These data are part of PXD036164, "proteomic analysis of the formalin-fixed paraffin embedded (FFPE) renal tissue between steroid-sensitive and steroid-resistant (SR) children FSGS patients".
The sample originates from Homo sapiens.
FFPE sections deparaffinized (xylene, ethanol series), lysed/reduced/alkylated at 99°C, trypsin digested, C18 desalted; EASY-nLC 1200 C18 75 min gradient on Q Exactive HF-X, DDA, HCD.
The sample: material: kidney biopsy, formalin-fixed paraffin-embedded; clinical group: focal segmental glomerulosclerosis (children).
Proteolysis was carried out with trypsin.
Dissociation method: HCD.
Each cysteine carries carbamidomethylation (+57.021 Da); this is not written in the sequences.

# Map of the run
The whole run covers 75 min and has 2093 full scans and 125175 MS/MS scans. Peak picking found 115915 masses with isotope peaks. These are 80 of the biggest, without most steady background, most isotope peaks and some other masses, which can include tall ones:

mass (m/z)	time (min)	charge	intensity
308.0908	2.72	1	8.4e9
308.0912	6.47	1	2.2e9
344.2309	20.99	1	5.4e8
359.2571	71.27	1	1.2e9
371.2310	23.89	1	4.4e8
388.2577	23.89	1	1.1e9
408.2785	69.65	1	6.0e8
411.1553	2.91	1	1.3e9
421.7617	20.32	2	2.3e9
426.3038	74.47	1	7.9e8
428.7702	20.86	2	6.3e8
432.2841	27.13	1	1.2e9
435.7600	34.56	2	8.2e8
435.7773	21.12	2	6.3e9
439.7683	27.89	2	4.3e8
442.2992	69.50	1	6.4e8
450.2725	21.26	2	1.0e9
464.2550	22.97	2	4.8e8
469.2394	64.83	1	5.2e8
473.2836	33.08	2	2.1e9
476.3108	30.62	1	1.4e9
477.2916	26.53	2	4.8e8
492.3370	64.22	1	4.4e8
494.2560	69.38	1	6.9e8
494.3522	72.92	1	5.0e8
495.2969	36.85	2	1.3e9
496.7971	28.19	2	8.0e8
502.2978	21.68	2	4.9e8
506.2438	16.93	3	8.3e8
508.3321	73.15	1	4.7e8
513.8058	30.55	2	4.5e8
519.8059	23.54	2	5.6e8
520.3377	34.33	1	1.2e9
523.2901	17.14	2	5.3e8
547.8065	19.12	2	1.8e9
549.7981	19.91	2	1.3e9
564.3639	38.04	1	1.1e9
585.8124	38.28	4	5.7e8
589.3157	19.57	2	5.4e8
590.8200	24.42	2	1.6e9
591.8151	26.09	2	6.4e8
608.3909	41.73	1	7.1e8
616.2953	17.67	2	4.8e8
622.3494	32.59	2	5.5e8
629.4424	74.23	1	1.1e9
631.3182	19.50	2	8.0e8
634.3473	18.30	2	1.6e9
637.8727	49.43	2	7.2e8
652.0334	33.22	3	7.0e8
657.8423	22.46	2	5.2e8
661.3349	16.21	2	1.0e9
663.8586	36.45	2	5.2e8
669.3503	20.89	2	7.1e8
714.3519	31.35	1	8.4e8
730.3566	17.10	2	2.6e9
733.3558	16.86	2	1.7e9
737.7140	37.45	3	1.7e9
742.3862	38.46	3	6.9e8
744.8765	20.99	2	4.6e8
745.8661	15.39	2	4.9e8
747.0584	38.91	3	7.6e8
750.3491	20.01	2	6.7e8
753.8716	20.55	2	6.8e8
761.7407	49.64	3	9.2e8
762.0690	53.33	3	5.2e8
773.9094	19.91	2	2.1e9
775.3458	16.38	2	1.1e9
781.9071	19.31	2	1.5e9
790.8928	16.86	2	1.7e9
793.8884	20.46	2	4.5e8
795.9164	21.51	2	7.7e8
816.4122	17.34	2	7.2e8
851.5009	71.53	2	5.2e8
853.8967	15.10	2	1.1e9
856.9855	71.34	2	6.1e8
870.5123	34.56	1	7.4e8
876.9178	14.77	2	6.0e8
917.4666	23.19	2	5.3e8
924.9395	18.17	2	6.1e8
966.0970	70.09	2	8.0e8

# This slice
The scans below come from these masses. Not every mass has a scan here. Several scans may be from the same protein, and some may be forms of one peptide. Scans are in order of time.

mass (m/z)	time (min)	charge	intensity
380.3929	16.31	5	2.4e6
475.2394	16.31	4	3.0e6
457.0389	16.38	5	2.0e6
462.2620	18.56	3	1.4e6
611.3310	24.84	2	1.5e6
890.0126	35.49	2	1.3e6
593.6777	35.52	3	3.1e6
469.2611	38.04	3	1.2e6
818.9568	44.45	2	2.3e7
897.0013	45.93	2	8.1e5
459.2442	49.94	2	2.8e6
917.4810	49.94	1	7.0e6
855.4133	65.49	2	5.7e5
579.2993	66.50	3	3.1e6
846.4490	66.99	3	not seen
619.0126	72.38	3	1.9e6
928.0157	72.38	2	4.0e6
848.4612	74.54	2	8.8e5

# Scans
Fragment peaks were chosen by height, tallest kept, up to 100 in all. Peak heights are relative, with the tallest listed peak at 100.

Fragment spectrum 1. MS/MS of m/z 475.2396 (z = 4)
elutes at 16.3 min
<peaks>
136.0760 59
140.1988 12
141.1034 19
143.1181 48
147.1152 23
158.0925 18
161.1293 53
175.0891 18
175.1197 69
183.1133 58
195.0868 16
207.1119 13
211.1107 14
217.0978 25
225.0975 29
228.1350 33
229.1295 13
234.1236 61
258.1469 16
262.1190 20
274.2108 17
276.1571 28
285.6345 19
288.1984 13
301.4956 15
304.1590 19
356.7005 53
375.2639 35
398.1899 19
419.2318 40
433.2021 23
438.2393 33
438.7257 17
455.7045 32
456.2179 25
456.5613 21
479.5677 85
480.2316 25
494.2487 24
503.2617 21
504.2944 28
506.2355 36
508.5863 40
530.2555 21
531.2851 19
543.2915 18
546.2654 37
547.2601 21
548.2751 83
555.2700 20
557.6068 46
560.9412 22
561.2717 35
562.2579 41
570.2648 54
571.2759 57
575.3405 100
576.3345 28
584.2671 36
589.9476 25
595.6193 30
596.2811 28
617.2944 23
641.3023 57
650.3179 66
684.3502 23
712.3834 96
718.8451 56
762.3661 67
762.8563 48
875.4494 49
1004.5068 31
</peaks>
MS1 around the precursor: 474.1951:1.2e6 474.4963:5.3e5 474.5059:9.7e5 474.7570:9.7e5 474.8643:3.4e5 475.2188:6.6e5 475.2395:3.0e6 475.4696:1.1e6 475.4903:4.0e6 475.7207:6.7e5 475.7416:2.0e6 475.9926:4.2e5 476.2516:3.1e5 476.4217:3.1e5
Hits: unknown

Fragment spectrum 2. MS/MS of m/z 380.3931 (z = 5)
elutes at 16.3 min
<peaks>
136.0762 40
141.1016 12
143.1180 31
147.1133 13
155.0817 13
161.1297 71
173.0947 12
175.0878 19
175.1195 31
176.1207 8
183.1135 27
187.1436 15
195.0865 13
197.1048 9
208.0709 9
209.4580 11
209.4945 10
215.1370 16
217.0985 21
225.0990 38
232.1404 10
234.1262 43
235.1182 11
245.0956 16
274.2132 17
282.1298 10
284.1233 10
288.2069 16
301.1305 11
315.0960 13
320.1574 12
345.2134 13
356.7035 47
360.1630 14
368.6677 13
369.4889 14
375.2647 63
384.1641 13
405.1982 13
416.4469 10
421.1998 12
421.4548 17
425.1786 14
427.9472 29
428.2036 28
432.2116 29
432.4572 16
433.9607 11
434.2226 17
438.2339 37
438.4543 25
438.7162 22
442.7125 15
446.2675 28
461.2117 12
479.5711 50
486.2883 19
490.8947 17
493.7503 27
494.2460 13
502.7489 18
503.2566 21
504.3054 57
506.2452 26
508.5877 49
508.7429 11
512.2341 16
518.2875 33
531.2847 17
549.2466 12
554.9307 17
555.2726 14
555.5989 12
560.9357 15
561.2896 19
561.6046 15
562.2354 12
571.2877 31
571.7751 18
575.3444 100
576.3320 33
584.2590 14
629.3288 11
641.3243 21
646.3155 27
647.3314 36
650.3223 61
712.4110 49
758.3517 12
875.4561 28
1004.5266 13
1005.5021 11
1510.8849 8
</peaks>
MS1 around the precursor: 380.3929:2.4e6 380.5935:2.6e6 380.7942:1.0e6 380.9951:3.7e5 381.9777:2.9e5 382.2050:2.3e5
Hits: not identified

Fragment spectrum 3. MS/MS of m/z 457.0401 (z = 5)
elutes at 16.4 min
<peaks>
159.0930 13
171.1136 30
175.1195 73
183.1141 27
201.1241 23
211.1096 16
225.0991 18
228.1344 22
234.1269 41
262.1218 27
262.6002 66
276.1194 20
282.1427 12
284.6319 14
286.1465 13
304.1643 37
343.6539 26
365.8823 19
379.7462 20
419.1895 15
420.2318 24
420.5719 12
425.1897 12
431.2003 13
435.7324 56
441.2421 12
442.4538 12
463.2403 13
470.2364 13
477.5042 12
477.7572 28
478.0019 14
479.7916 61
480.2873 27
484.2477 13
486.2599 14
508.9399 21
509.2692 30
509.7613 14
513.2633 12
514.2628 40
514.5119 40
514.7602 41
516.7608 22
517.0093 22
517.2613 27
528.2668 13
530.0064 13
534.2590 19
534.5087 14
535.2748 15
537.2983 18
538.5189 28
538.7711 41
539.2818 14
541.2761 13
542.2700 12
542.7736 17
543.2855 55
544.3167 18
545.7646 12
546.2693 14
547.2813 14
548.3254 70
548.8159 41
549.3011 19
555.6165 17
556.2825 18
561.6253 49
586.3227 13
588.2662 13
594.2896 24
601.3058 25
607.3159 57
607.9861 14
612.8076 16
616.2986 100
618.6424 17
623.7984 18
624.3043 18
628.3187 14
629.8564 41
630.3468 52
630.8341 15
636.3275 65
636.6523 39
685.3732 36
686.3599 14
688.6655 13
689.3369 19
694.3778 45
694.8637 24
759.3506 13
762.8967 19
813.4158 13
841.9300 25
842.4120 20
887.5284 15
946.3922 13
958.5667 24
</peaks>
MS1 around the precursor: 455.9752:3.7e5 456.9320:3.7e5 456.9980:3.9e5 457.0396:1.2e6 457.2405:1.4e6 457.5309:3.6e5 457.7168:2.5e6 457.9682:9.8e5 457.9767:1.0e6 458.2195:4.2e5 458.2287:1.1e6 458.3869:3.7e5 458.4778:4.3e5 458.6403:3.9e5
Hits: {"LNFSHGTHEYHAETIK(me2)NVR": 0.80}
Peak labels: 175.1195 [y1 +R]; 379.7462 [y6++]; 887.5284 [y7 +E]; 958.5667 [y8 +A]; 479.7916 [y8++]; 548.3254 [y9++ +H]; 365.8823 [y9+++]; 629.8564 [y10++ +Y]; 420.2318 [y10+++]; 694.3778 [y11++ +E]; 463.2403 [y11+++]; 762.8967 [y12++ +H]; 508.9399 [y12+++]; 813.4158 [y13++ +T]; 841.9300 [y14++ +G]; 561.6253 [y14+++]; 607.3159 [y15+++ +H]; 636.3275 [y16+++ +S]; 228.1344 [b2 +LN]; 685.3732 [y11-H2O++]; 211.1096 [b2-NH3]

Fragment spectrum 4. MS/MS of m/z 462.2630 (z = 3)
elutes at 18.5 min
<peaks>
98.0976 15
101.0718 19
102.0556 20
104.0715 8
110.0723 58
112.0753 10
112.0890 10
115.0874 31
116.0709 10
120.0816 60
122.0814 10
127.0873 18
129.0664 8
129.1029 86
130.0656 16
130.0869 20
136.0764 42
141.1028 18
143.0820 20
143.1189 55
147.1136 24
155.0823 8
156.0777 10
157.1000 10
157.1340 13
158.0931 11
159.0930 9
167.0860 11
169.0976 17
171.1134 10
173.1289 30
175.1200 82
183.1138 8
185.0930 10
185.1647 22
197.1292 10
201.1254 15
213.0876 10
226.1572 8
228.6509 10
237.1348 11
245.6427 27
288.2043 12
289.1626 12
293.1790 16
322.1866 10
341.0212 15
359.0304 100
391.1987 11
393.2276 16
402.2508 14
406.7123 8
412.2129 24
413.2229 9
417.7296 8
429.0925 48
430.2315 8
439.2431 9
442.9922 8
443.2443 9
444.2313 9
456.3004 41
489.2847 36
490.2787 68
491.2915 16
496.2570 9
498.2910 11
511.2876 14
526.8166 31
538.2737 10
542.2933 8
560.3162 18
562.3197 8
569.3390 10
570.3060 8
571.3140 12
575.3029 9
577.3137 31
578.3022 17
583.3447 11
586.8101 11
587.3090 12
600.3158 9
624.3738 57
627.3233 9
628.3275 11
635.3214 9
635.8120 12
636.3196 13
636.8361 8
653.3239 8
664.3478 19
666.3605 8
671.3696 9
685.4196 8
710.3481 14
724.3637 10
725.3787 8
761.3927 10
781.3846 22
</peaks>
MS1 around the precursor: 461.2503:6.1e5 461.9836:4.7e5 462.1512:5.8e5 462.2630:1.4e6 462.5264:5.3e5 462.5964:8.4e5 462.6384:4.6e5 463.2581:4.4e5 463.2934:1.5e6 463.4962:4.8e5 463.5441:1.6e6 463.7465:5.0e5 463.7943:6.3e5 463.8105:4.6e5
Hits: {"LVK(me)GPDPSSPAFR": 0.65, "LVKGPD(me)PSSPAFR": 0.20}
Positional isomers that this scan does not fully resolve.
Peak labels (first sequence): 175.1200 [y1 +R]; 322.1866 [y2 +F]; 393.2276 [y3 +A]; 490.2787 [y4 +P]; 245.6427 [y4++]; 577.3137 [y5 +S]; 289.1626 [y5++]; 664.3478 [y6 +S]; 761.3927 [y7 +P]; 586.8101 [y11++]; 624.3738 [b6]; 158.0931 [y1-NH3]; 237.1348 [y4-NH3++]; 578.3022 [y11-NH3++]; 439.2431 [b9-H2O++]; 185.1647 [a2]; 112.0890 [imm R-NH3]; 120.0816 [imm F]; 587.3090 [y11++ isotope]

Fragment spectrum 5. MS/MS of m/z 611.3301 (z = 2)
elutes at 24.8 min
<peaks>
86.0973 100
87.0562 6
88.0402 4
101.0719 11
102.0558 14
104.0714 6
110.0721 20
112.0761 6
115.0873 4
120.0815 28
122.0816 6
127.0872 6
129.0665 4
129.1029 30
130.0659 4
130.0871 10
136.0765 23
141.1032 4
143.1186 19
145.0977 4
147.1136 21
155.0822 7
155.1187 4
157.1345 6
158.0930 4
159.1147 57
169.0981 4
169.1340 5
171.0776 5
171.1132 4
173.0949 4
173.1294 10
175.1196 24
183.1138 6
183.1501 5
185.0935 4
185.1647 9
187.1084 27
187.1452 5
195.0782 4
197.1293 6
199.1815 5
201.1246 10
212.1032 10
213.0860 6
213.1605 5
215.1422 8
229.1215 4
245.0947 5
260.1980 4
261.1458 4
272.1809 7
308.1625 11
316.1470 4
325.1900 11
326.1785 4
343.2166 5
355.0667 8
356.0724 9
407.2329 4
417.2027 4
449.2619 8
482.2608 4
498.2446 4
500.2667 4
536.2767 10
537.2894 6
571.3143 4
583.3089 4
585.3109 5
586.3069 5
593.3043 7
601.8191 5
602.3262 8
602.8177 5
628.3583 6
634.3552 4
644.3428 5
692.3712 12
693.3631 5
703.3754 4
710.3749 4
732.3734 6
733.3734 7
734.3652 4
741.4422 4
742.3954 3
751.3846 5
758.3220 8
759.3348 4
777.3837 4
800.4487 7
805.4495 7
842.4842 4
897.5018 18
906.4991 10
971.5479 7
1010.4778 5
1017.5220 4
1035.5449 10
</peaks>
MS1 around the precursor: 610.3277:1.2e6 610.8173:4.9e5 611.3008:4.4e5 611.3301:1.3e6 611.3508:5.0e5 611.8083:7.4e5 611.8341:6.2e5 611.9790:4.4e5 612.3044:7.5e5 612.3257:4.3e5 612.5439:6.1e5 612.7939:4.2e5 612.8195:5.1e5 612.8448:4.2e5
Hits: {"SVETLK(fo)EM(ox)IK": 0.90}
Peak labels: 147.1136 [y1 +K]; 260.1980 [y2 +I]; 407.2329 [y3 +M(ox)]; 536.2767 [y4 +E]; 692.3712 [y5 +K(fo)]; 805.4495 [y6 +L]; 906.4991 [y7 +T]; 1035.5449 [y8 +E]; 187.1084 [b2 +SV]; 316.1470 [b3 +E]; 417.2027 [b4 +T]; 129.1029 [y1-H2O]; 130.0871 [y1-NH3]; 971.5479 [y8-CH4SO]; 1017.5220 [y8-H2O]; 169.0981 [b2-H2O]; 159.1147 [a2]; 602.3262 [p-H2O++]; 602.8177 [p-NH3++]; 86.0973 [imm L/I]; 102.0558 [imm E]

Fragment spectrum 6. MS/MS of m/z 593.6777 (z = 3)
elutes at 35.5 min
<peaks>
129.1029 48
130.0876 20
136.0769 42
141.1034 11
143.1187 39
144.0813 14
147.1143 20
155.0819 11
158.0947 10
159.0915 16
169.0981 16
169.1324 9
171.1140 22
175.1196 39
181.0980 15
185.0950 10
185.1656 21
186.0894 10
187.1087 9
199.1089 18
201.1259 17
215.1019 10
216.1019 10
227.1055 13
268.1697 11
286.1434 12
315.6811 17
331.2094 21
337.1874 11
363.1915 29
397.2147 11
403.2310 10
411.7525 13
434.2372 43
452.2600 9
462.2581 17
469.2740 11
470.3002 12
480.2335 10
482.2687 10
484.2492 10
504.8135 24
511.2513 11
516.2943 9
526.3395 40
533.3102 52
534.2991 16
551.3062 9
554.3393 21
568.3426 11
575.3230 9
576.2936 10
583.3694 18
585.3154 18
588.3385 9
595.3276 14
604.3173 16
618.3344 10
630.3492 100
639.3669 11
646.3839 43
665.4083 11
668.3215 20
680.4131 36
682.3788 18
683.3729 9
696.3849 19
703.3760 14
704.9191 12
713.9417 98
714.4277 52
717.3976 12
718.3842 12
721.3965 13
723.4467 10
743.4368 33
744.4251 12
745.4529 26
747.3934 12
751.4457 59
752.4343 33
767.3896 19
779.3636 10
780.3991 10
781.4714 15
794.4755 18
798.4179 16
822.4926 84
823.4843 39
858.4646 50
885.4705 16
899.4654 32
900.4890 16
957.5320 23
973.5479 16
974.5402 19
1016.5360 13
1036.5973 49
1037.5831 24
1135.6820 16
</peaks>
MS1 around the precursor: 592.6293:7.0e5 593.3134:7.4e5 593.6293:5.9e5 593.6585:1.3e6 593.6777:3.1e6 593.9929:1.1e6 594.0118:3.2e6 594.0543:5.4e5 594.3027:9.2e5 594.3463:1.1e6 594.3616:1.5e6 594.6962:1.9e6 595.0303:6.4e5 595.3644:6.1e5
Hits: {"K(me)GVNLPGAAVDLPAVSEK": 0.85}
Peak labels: 147.1143 [y1 +K]; 363.1915 [y3 +SE]; 462.2581 [y4 +V]; 630.3492 [y6 +PA]; 315.6811 [y6++]; 743.4368 [y7 +L]; 858.4646 [y8 +D]; 957.5320 [y9 +V]; 526.3395 [b5]; 680.4131 [b7 +PG]; 751.4457 [b8 +A]; 822.4926 [b9 +A]; 411.7525 [b9++]; 1036.5973 [b11 +VD]; 752.4343 [b16++]; 129.1029 [y1-H2O]; 130.0876 [y1-NH3]; 618.3344 [y13-H2O++]; 141.1034 [b3-H2O++]; 403.2310 [b9-NH3++]; 268.1697 [internal-LPG]; 286.1434 [internal-AVD]; 397.2147 [internal-DLPA]

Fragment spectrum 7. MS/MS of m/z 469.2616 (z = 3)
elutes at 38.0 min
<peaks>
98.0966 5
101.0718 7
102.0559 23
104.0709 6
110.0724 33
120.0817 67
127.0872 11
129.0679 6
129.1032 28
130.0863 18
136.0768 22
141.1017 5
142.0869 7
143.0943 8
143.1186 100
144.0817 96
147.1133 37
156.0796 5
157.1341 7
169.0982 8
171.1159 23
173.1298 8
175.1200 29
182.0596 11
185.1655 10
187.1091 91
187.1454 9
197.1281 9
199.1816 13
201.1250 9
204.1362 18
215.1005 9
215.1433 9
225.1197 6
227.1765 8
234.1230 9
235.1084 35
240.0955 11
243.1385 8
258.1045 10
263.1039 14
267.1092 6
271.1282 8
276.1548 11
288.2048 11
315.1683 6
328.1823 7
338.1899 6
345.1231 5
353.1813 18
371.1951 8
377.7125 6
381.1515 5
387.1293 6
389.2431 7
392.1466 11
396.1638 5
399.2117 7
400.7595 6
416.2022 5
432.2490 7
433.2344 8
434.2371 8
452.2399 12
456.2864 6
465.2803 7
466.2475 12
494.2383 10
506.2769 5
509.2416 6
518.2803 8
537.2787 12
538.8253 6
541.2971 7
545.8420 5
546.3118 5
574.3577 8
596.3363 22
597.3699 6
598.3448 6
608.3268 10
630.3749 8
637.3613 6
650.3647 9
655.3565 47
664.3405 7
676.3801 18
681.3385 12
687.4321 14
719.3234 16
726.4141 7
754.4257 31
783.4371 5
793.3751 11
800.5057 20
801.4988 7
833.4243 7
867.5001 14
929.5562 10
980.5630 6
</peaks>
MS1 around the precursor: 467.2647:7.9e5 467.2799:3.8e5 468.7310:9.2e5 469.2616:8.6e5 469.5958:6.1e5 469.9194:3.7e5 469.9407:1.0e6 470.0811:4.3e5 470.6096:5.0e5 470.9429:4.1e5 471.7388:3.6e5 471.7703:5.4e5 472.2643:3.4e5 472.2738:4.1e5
Hits: {"DVDFELIK(me)VEGK": 0.90}
Peak labels: 147.1133 [y1 +K]; 204.1362 [y2 +G]; 432.2490 [y4 +VE]; 574.3577 [y5 +K(me)]; 687.4321 [y6 +I]; 400.7595 [y7++ +L]; 929.5562 [y8 +E]; 465.2803 [y8++]; 538.8253 [y9++ +F]; 596.3363 [y10++ +D]; 215.1005 [b2 +DV]; 719.3234 [b6]; 129.1032 [y1-H2O]; 130.0863 [y1-NH3]; 315.1683 [y3-H2O]; 456.2864 [y8-H2O++]; 637.3613 [y11-NH3++]; 187.1091 [a2]; 392.1466 [internal-DFE]; 102.0559 [imm E]; 120.0817 [imm F]

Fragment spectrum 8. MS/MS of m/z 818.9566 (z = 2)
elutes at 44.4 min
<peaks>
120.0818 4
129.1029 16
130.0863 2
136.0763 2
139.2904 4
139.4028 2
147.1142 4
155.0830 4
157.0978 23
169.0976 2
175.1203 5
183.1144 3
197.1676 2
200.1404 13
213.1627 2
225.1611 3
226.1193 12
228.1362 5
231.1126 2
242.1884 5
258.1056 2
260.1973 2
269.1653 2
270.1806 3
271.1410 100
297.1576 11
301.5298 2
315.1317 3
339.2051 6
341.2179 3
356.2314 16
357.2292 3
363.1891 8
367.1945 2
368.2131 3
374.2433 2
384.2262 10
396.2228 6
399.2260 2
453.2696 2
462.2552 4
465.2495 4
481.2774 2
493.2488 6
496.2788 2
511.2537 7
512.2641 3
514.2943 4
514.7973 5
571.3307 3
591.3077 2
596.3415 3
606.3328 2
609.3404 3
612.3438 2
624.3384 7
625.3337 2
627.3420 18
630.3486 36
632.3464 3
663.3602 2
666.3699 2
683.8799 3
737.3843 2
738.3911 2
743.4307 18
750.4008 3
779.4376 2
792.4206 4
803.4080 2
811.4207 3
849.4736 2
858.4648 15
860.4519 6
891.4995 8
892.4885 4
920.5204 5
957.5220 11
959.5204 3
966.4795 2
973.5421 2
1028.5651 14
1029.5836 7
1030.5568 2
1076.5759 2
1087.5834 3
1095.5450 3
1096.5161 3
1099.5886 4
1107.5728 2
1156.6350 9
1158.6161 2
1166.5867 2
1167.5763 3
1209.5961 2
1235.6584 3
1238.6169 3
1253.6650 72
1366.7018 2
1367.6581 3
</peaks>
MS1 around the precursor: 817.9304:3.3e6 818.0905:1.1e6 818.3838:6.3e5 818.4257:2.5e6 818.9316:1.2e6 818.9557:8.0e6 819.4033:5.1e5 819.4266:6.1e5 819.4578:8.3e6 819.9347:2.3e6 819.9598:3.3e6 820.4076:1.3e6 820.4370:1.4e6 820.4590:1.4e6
Against scan 6, this peptide measures about 142.11 Da lighter. Shared peaks include that scan's y1, y3, y4, y6, y7, y8 and y9. Moved by the same mass: scan 6's b5 to 384.2262 (b4 here), b8 to 609.3404 (b7 here).
Hits: {"GVNLPGAAVDLPAVSEK": 0.99}
Peak labels: 147.1142 [y1 +K]; 363.1891 [y3 +SE]; 462.2552 [y4 +V]; 630.3486 [y6 +PA]; 743.4307 [y7 +L]; 858.4648 [y8 +D]; 957.5220 [y9 +V]; 1028.5651 [y10 +A]; 1099.5886 [y11 +A]; 1156.6350 [y12 +G]; 1253.6650 [y13 +P]; 627.3420 [y13++]; 683.8799 [y14++ +L]; 157.0978 [b2 +GV]; 271.1410 [b3 +N]; 384.2262 [b4 +L]; 481.2774 [b5 +P]; 609.3404 [b7 +GA]; 779.4376 [b9 +AV]; 130.0863 [y1-NH3]; 612.3438 [y6-H2O]; 1235.6584 [y13-H2O]; 367.1945 [b4-NH3]; 1087.5834 [b12-NH3]; 1158.6161 [b13-NH3]; 129.1029 [a2]; 356.2314 [a4]; 155.0830 [internal-PG]; 169.0976 [internal-PA]; 200.1404 [internal-NL-CO]; 226.1193 [internal-PGA]; 228.1362 [internal-NL]; 297.1576 [internal-PGAA]; 339.2051 [internal-LPGA]; 396.2228 [internal-PGAAV]; 399.2260 [internal-AVDL]; 511.2537 [internal-PGAAVD]

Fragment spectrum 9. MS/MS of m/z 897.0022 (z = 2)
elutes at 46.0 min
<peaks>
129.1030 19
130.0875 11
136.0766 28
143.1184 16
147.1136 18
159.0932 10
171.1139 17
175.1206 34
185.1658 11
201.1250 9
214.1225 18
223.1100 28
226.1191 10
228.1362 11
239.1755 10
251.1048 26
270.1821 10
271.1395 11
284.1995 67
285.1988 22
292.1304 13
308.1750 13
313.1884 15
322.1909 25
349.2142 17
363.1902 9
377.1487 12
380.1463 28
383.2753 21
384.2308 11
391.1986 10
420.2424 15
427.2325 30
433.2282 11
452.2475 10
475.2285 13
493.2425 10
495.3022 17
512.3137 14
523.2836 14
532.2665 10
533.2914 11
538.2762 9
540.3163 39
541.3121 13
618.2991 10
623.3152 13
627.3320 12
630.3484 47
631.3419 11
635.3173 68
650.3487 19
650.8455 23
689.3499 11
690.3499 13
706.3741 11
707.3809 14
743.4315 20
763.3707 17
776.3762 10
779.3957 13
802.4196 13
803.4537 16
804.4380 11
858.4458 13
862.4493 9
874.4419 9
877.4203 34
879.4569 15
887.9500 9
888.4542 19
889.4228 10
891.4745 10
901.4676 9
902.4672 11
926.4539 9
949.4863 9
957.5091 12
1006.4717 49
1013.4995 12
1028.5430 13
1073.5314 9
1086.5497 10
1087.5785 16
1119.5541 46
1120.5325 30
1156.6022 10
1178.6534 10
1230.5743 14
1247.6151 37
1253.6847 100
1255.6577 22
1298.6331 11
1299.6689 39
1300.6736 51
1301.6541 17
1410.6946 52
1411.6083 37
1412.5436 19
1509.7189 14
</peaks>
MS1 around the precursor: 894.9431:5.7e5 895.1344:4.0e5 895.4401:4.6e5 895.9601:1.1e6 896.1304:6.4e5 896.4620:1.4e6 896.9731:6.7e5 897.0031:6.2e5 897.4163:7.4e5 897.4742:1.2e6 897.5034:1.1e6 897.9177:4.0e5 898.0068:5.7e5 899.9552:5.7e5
Relative to scan 6, the neutral mass is about 13.98 Da heavier. The peaks in common include scan 6's y1, y3, y6, y7 and y8. Moved by the same mass: scan 6's b5 to 540.3163.
Hits: {"K(fo)GVNLPGAAVDLPAVSEK": 0.90}
Peak labels: 147.1136 [y1 +K]; 363.1902 [y3 +SE]; 533.2914 [y5 +AV]; 630.3484 [y6 +P]; 743.4315 [y7 +L]; 858.4458 [y8 +D]; 957.5091 [y9 +V]; 1028.5430 [y10 +A]; 1156.6022 [y12 +GA]; 1253.6847 [y13 +P]; 627.3320 [y13++]; 214.1225 [b2 +K(fo)G]; 313.1884 [b3 +V]; 427.2325 [b4 +N]; 540.3163 [b5 +L]; 130.0875 [y1-NH3]; 523.2836 [b5-NH3]; 707.3809 [b15-NH3++]; 129.1030 [a1]; 226.1191 [internal-PGA]; 271.1395 [internal-GVN]

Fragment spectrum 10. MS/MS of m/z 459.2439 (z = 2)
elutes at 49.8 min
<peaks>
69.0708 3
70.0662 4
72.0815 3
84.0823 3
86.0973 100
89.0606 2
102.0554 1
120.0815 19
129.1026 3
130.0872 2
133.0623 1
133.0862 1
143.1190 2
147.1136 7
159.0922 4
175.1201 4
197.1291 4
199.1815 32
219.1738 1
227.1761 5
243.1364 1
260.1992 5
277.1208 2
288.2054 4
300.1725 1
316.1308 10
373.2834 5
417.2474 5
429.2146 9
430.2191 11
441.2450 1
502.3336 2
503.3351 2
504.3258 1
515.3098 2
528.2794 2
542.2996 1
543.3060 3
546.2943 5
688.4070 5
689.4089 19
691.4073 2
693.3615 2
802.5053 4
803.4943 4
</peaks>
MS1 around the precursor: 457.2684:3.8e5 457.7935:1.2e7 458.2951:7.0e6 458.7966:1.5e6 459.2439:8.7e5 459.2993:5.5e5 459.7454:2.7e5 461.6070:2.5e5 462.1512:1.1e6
Hits: {"(pyro)-QLFEELR": 0.99}
Peak labels: 175.1201 [y1 +R]; 288.2054 [y2 +L]; 417.2474 [y3 +E]; 546.2943 [y4 +E]; 693.3615 [y5 +F]; 528.2794 [y4-H2O]; 197.1291 [a2]; 243.1364 [internal-EL]; 277.1208 [internal-FE]; 86.0973 [imm L/I]; 102.0554 [imm E]; 120.0815 [imm F]

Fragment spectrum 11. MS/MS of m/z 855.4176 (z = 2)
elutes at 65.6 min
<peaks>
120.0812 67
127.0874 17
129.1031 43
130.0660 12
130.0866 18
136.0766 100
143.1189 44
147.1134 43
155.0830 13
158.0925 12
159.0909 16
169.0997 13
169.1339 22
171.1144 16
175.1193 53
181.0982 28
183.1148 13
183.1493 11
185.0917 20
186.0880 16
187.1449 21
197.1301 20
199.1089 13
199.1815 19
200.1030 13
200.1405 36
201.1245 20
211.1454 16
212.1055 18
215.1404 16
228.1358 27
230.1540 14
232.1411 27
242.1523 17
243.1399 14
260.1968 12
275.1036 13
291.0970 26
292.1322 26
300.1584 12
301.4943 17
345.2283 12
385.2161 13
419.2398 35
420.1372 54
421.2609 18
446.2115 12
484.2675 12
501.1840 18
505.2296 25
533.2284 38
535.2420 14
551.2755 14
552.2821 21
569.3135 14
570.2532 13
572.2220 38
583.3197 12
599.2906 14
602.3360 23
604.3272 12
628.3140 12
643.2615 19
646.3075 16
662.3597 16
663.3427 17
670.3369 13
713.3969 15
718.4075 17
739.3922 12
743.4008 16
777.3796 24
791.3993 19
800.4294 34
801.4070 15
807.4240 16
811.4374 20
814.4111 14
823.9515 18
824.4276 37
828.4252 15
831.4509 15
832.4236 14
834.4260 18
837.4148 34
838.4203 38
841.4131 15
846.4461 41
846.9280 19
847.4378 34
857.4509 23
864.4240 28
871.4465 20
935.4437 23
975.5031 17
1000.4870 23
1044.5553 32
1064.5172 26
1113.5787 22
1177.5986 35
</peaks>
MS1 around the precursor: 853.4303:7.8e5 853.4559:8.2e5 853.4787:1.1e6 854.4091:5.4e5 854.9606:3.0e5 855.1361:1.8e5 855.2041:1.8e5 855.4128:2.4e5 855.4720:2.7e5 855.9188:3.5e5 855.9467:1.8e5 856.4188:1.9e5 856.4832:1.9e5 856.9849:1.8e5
Hits: {"(fo)-FDEILEASDGIM(ox)VAR": 0.90}
Peak labels: 175.1193 [y1 +R]; 345.2283 [y3 +VA]; 662.3597 [y6 +GIM(ox)]; 777.3796 [y7 +D]; 864.4240 [y8 +S]; 935.4437 [y9 +A]; 1064.5172 [y10 +E]; 1177.5986 [y11 +L]; 291.0970 [b2 +(fo)-FD]; 420.1372 [b3 +E]; 533.2284 [b4 +I]; 646.3075 [b5 +L]; 158.0925 [y1-NH3]; 713.3969 [y7-CH4SO]; 800.4294 [y8-CH4SO]; 505.2296 [a4]; 120.0812 [imm F]

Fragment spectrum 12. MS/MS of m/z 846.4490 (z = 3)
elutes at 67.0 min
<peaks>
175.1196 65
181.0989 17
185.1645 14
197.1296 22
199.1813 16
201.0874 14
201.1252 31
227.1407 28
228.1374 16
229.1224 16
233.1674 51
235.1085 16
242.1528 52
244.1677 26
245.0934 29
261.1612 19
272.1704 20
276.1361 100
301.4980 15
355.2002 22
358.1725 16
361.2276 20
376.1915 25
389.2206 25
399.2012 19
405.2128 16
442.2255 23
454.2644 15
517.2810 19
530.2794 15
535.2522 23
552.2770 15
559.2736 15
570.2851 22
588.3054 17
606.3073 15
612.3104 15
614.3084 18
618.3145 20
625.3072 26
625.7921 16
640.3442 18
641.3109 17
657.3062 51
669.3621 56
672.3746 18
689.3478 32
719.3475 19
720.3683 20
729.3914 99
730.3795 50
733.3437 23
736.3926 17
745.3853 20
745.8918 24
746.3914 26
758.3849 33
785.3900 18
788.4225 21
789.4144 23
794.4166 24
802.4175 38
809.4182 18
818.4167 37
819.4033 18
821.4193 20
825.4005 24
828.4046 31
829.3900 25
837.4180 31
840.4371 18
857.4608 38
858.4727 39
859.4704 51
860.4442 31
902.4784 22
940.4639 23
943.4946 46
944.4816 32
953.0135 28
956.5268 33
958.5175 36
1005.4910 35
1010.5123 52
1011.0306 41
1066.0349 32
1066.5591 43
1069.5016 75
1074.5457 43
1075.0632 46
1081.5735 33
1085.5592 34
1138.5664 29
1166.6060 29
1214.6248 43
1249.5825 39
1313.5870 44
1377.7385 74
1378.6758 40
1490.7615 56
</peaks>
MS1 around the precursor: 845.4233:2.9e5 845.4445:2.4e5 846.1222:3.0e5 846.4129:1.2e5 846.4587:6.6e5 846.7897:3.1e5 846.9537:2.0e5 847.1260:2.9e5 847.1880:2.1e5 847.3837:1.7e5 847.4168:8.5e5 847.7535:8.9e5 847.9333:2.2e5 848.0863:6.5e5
Hits: {"AGFIQDTSLILYEEVKPN(deam)LTER": 0.90}
Peak labels: 175.1196 [y1 +R]; 405.2128 [y3 +TE]; 730.3795 [y6 +PN(deam)L]; 858.4727 [y7 +K]; 1378.6758 [y11]; 746.3914 [y12++ +L]; 859.4704 [y14++ +LI]; 1011.0306 [y17++ +DTS]; 1075.0632 [y18++ +Q]; 276.1361 [b3 +AGF]; 389.2206 [b4 +I]; 517.2810 [b5 +Q]; 733.3437 [b7 +DT]; 953.0135 [b17++]; 1010.5123 [b18++ +N(deam)]; 794.4166 [y13-NH3++]; 1066.5591 [y18-NH3++]; 944.4816 [b17-NH3++]; 361.2276 [a4]; 840.4371 [p-H2O+++]

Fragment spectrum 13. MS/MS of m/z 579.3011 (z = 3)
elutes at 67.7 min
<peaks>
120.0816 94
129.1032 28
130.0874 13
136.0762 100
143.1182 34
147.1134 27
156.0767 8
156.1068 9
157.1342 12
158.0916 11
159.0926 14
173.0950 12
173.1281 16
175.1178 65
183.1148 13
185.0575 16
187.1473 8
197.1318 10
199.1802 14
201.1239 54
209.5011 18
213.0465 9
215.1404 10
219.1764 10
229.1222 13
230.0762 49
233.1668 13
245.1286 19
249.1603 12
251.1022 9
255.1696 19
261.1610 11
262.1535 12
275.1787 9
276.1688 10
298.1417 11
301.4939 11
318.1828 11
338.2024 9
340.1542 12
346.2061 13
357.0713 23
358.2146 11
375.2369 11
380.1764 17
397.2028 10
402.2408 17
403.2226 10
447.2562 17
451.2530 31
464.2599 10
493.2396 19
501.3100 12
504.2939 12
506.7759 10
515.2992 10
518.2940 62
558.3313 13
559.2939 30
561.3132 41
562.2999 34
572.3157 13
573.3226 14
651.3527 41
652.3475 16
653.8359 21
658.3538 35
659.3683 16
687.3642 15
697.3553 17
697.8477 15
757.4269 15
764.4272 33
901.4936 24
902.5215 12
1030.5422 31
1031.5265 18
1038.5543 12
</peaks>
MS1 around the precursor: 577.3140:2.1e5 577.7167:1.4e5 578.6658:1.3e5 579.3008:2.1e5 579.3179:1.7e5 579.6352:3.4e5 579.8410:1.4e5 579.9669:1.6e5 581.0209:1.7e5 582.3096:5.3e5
Hits: {"DNLSYIEHIFEISR": 0.99}
Peak labels: 175.1178 [y1 +R]; 262.1535 [y2 +S]; 375.2369 [y3 +I]; 651.3527 [y5 +FE]; 764.4272 [y6 +I]; 901.4936 [y7 +H]; 451.2530 [y7++]; 1030.5422 [y8 +E]; 572.3157 [y9++ +I]; 653.8359 [y10++ +Y]; 697.3553 [y11++ +S]; 230.0762 [b2 +DN]; 158.0916 [y1-NH3]; 245.1286 [y2-NH3]; 358.2146 [y3-NH3]; 213.0465 [b2-NH3]; 120.0816 [imm F]; 136.0762 [imm Y]

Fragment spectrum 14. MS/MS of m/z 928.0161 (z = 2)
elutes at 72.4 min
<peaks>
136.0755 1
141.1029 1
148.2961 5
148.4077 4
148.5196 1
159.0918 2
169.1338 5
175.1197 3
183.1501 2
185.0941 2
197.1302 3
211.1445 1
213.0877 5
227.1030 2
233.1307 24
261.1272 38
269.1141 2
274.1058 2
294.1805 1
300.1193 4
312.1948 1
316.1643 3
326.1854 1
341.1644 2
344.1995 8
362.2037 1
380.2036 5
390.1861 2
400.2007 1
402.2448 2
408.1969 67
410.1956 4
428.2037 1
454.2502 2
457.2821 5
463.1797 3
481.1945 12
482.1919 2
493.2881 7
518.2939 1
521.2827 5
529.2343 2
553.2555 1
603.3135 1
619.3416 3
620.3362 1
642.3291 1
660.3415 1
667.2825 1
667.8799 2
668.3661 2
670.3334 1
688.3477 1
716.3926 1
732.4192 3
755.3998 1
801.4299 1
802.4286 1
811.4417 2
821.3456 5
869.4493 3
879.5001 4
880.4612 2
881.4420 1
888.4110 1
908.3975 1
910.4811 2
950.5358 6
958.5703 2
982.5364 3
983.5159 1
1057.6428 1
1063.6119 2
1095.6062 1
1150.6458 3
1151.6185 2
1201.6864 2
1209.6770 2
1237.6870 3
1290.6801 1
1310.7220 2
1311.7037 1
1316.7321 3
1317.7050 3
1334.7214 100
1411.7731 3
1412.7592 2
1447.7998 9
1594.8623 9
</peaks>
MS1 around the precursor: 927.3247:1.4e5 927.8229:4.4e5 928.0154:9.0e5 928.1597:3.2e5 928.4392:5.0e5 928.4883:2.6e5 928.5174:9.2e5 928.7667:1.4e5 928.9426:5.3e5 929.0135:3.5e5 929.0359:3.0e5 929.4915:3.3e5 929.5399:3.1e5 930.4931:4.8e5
Hits: {"M(ox)IFIPSSIAFLTTLER": 0.99}
Peak labels: 175.1197 [y1 +R]; 518.2939 [y4 +TLE]; 619.3416 [y5 +T]; 732.4192 [y6 +L]; 879.5001 [y7 +F]; 950.5358 [y8 +A]; 1063.6119 [y9 +I]; 1150.6458 [y10 +S]; 1237.6870 [y11 +S]; 1334.7214 [y12 +P]; 667.8799 [y12++]; 1447.7998 [y13 +I]; 1594.8623 [y14 +F]; 261.1272 [b2 +M(ox)I]; 408.1969 [b3 +F]; 521.2827 [b4 +I]; 1316.7321 [y12-H2O]; 1317.7050 [y12-NH3]; 197.1302 [b2-CH4SO]; 344.1995 [b3-CH4SO]; 390.1861 [b3-H2O]; 457.2821 [b4-CH4SO]; 233.1307 [a2]; 380.2036 [a3]; 493.2881 [a4]; 183.1501 [internal-IP-CO]; 185.0941 [internal-PS]; 211.1445 [internal-IP]; 603.3135 [internal-PSSIAF]

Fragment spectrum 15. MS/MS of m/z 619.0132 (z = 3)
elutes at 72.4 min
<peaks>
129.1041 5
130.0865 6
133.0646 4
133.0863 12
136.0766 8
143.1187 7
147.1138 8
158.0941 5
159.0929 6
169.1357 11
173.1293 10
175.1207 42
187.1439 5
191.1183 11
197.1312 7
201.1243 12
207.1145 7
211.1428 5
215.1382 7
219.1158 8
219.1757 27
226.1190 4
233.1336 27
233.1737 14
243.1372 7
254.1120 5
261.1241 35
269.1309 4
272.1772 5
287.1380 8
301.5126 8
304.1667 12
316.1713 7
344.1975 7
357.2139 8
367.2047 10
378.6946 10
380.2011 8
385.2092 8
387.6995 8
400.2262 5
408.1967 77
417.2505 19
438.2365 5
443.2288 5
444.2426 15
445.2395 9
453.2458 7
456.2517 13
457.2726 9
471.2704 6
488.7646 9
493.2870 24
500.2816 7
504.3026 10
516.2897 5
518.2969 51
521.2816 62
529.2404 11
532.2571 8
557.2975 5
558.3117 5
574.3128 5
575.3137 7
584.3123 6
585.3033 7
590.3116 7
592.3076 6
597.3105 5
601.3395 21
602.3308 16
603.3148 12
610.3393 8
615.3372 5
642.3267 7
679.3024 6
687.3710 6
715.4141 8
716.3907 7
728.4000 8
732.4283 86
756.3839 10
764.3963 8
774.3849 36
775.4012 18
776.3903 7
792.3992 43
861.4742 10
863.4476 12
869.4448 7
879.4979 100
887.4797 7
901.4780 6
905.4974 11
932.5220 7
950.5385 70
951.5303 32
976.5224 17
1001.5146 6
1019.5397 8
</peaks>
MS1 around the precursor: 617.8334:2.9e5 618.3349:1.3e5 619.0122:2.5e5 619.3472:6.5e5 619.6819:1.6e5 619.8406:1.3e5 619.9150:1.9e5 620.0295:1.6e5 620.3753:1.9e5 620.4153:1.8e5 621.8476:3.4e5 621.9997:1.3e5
The same neutral mass as scan 14, at another charge and at about the same time. Recurring here: scan 14's b2, b3, b4, y1, y4, y6, y7 and y8.
Hits: {"M(ox)IFIPSSIAFLTTLER": 0.99}
Peak labels: 175.1207 [y1 +R]; 304.1667 [y2 +E]; 417.2505 [y3 +L]; 518.2969 [y4 +T]; 732.4283 [y6 +LT]; 879.4979 [y7 +F]; 950.5385 [y8 +A]; 261.1241 [b2 +M(ox)I]; 408.1967 [b3 +F]; 521.2816 [b4 +I]; 792.3992 [b7 +PSS]; 976.5224 [b9 +IA]; 158.0941 [y1-NH3]; 287.1380 [y2-NH3]; 400.2262 [y3-NH3]; 500.2816 [y4-H2O]; 601.3395 [y5-H2O]; 932.5220 [y8-H2O]; 610.3393 [y11-H2O++]; 715.4141 [y13-H2O++]; 197.1312 [b2-CH4SO]; 344.1975 [b3-CH4SO]; 728.4000 [b7-CH4SO]; 774.3849 [b7-H2O]; 887.4797 [b8-H2O]; 233.1336 [a2]; 380.2011 [a3]; 493.2870 [a4]; 173.1293 [internal-SI-CO]; 187.1439 [internal-LT-CO]; 191.1183 [internal-AF-CO]; 201.1243 [internal-SI]; 215.1382 [internal-LT]; 219.1158 [internal-AF]; 243.1372 [internal-LE]; 385.2092 [internal-IPSS]; 603.3148 [internal-PSSIAF]

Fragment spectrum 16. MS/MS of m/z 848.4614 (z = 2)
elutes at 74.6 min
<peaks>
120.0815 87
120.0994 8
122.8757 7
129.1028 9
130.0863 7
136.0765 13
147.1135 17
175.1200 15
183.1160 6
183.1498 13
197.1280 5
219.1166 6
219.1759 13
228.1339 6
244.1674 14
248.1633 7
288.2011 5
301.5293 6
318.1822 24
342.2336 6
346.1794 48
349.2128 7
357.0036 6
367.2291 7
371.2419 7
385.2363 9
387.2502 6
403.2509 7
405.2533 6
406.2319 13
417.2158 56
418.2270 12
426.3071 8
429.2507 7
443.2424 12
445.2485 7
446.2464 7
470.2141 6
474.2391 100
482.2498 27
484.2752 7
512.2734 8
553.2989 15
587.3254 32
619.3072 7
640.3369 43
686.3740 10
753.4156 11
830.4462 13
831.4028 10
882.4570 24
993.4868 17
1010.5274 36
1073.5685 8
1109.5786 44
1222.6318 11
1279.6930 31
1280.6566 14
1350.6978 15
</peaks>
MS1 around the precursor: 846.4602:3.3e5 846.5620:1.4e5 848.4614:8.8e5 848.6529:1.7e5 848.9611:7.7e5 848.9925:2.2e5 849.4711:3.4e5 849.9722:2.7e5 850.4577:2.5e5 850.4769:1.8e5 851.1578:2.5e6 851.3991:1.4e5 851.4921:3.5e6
Hits: {"(fo)-LGFAGLVQEISFGTTK": 0.90}
Peak labels: 147.1135 [y1 +K]; 248.1633 [y2 +T]; 349.2128 [y3 +T]; 406.2319 [y4 +G]; 553.2989 [y5 +F]; 640.3369 [y6 +S]; 753.4156 [y7 +I]; 882.4570 [y8 +E]; 1010.5274 [y9 +Q]; 1109.5786 [y10 +V]; 1279.6930 [y12 +GL]; 346.1794 [b3 +(fo)-LGF]; 417.2158 [b4 +A]; 474.2391 [b5 +G]; 587.3254 [b6 +L]; 686.3740 [b7 +V]; 129.1028 [y1-H2O]; 130.0863 [y1-NH3]; 993.4868 [y9-NH3]; 318.1822 [a3]; 228.1339 [internal-VQ]; 120.0815 [imm F]

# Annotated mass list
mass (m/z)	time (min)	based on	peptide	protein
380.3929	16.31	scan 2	unlabelled	-
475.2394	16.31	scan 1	unlabelled	-
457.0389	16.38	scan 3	LNFSHGTHEYHAETIK(me2)NVR (uncertain)	PKM, if the peptide is right
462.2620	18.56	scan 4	LVK(me)GPDPSSPAFR (site uncertain)	THBS1
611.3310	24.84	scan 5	SVETLK(fo)EM(ox)IK	PKM
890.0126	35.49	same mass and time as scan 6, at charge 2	K(me)GVNLPGAAVDLPAVSEK	PKM
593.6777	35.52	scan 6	K(me)GVNLPGAAVDLPAVSEK	PKM
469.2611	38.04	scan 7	DVDFELIK(me)VEGK	CCT5
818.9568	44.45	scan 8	GVNLPGAAVDLPAVSEK	PKM
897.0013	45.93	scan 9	K(fo)GVNLPGAAVDLPAVSEK	PKM
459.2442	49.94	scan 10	(pyro)-QLFEELR	PKM (or a close relative)
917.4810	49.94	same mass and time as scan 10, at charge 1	(pyro)-QLFEELR	PKM (or a close relative)
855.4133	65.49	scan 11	(fo)-FDEILEASDGIM(ox)VAR	PKM
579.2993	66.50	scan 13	DNLSYIEHIFEISR	PEA15
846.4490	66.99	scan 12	AGFIQDTSLILYEEVKPN(deam)LTER	USP7
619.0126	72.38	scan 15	M(ox)IFIPSSIAFLTTLER	HSD17B11
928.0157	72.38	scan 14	M(ox)IFIPSSIAFLTTLER	HSD17B11
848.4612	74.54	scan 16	(fo)-LGFAGLVQEISFGTTK	CCT5

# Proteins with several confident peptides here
- Scans 5, 6, 8, 9, 10 and 11: 5 peptides of Pyruvate kinase PKM (PKM, P14618). These scans cover residues 57-66, 207-224, 280-294 and 393-399 of its 531 residues. 1 of the peptides could also come from a close relative. Scan 3 may belong here too.
- Scans 7 and 16: 2 peptides of T-complex protein 1 subunit epsilon (CCT5, P48643). These scans cover residues 203-214 and 353-368 of its 541 residues.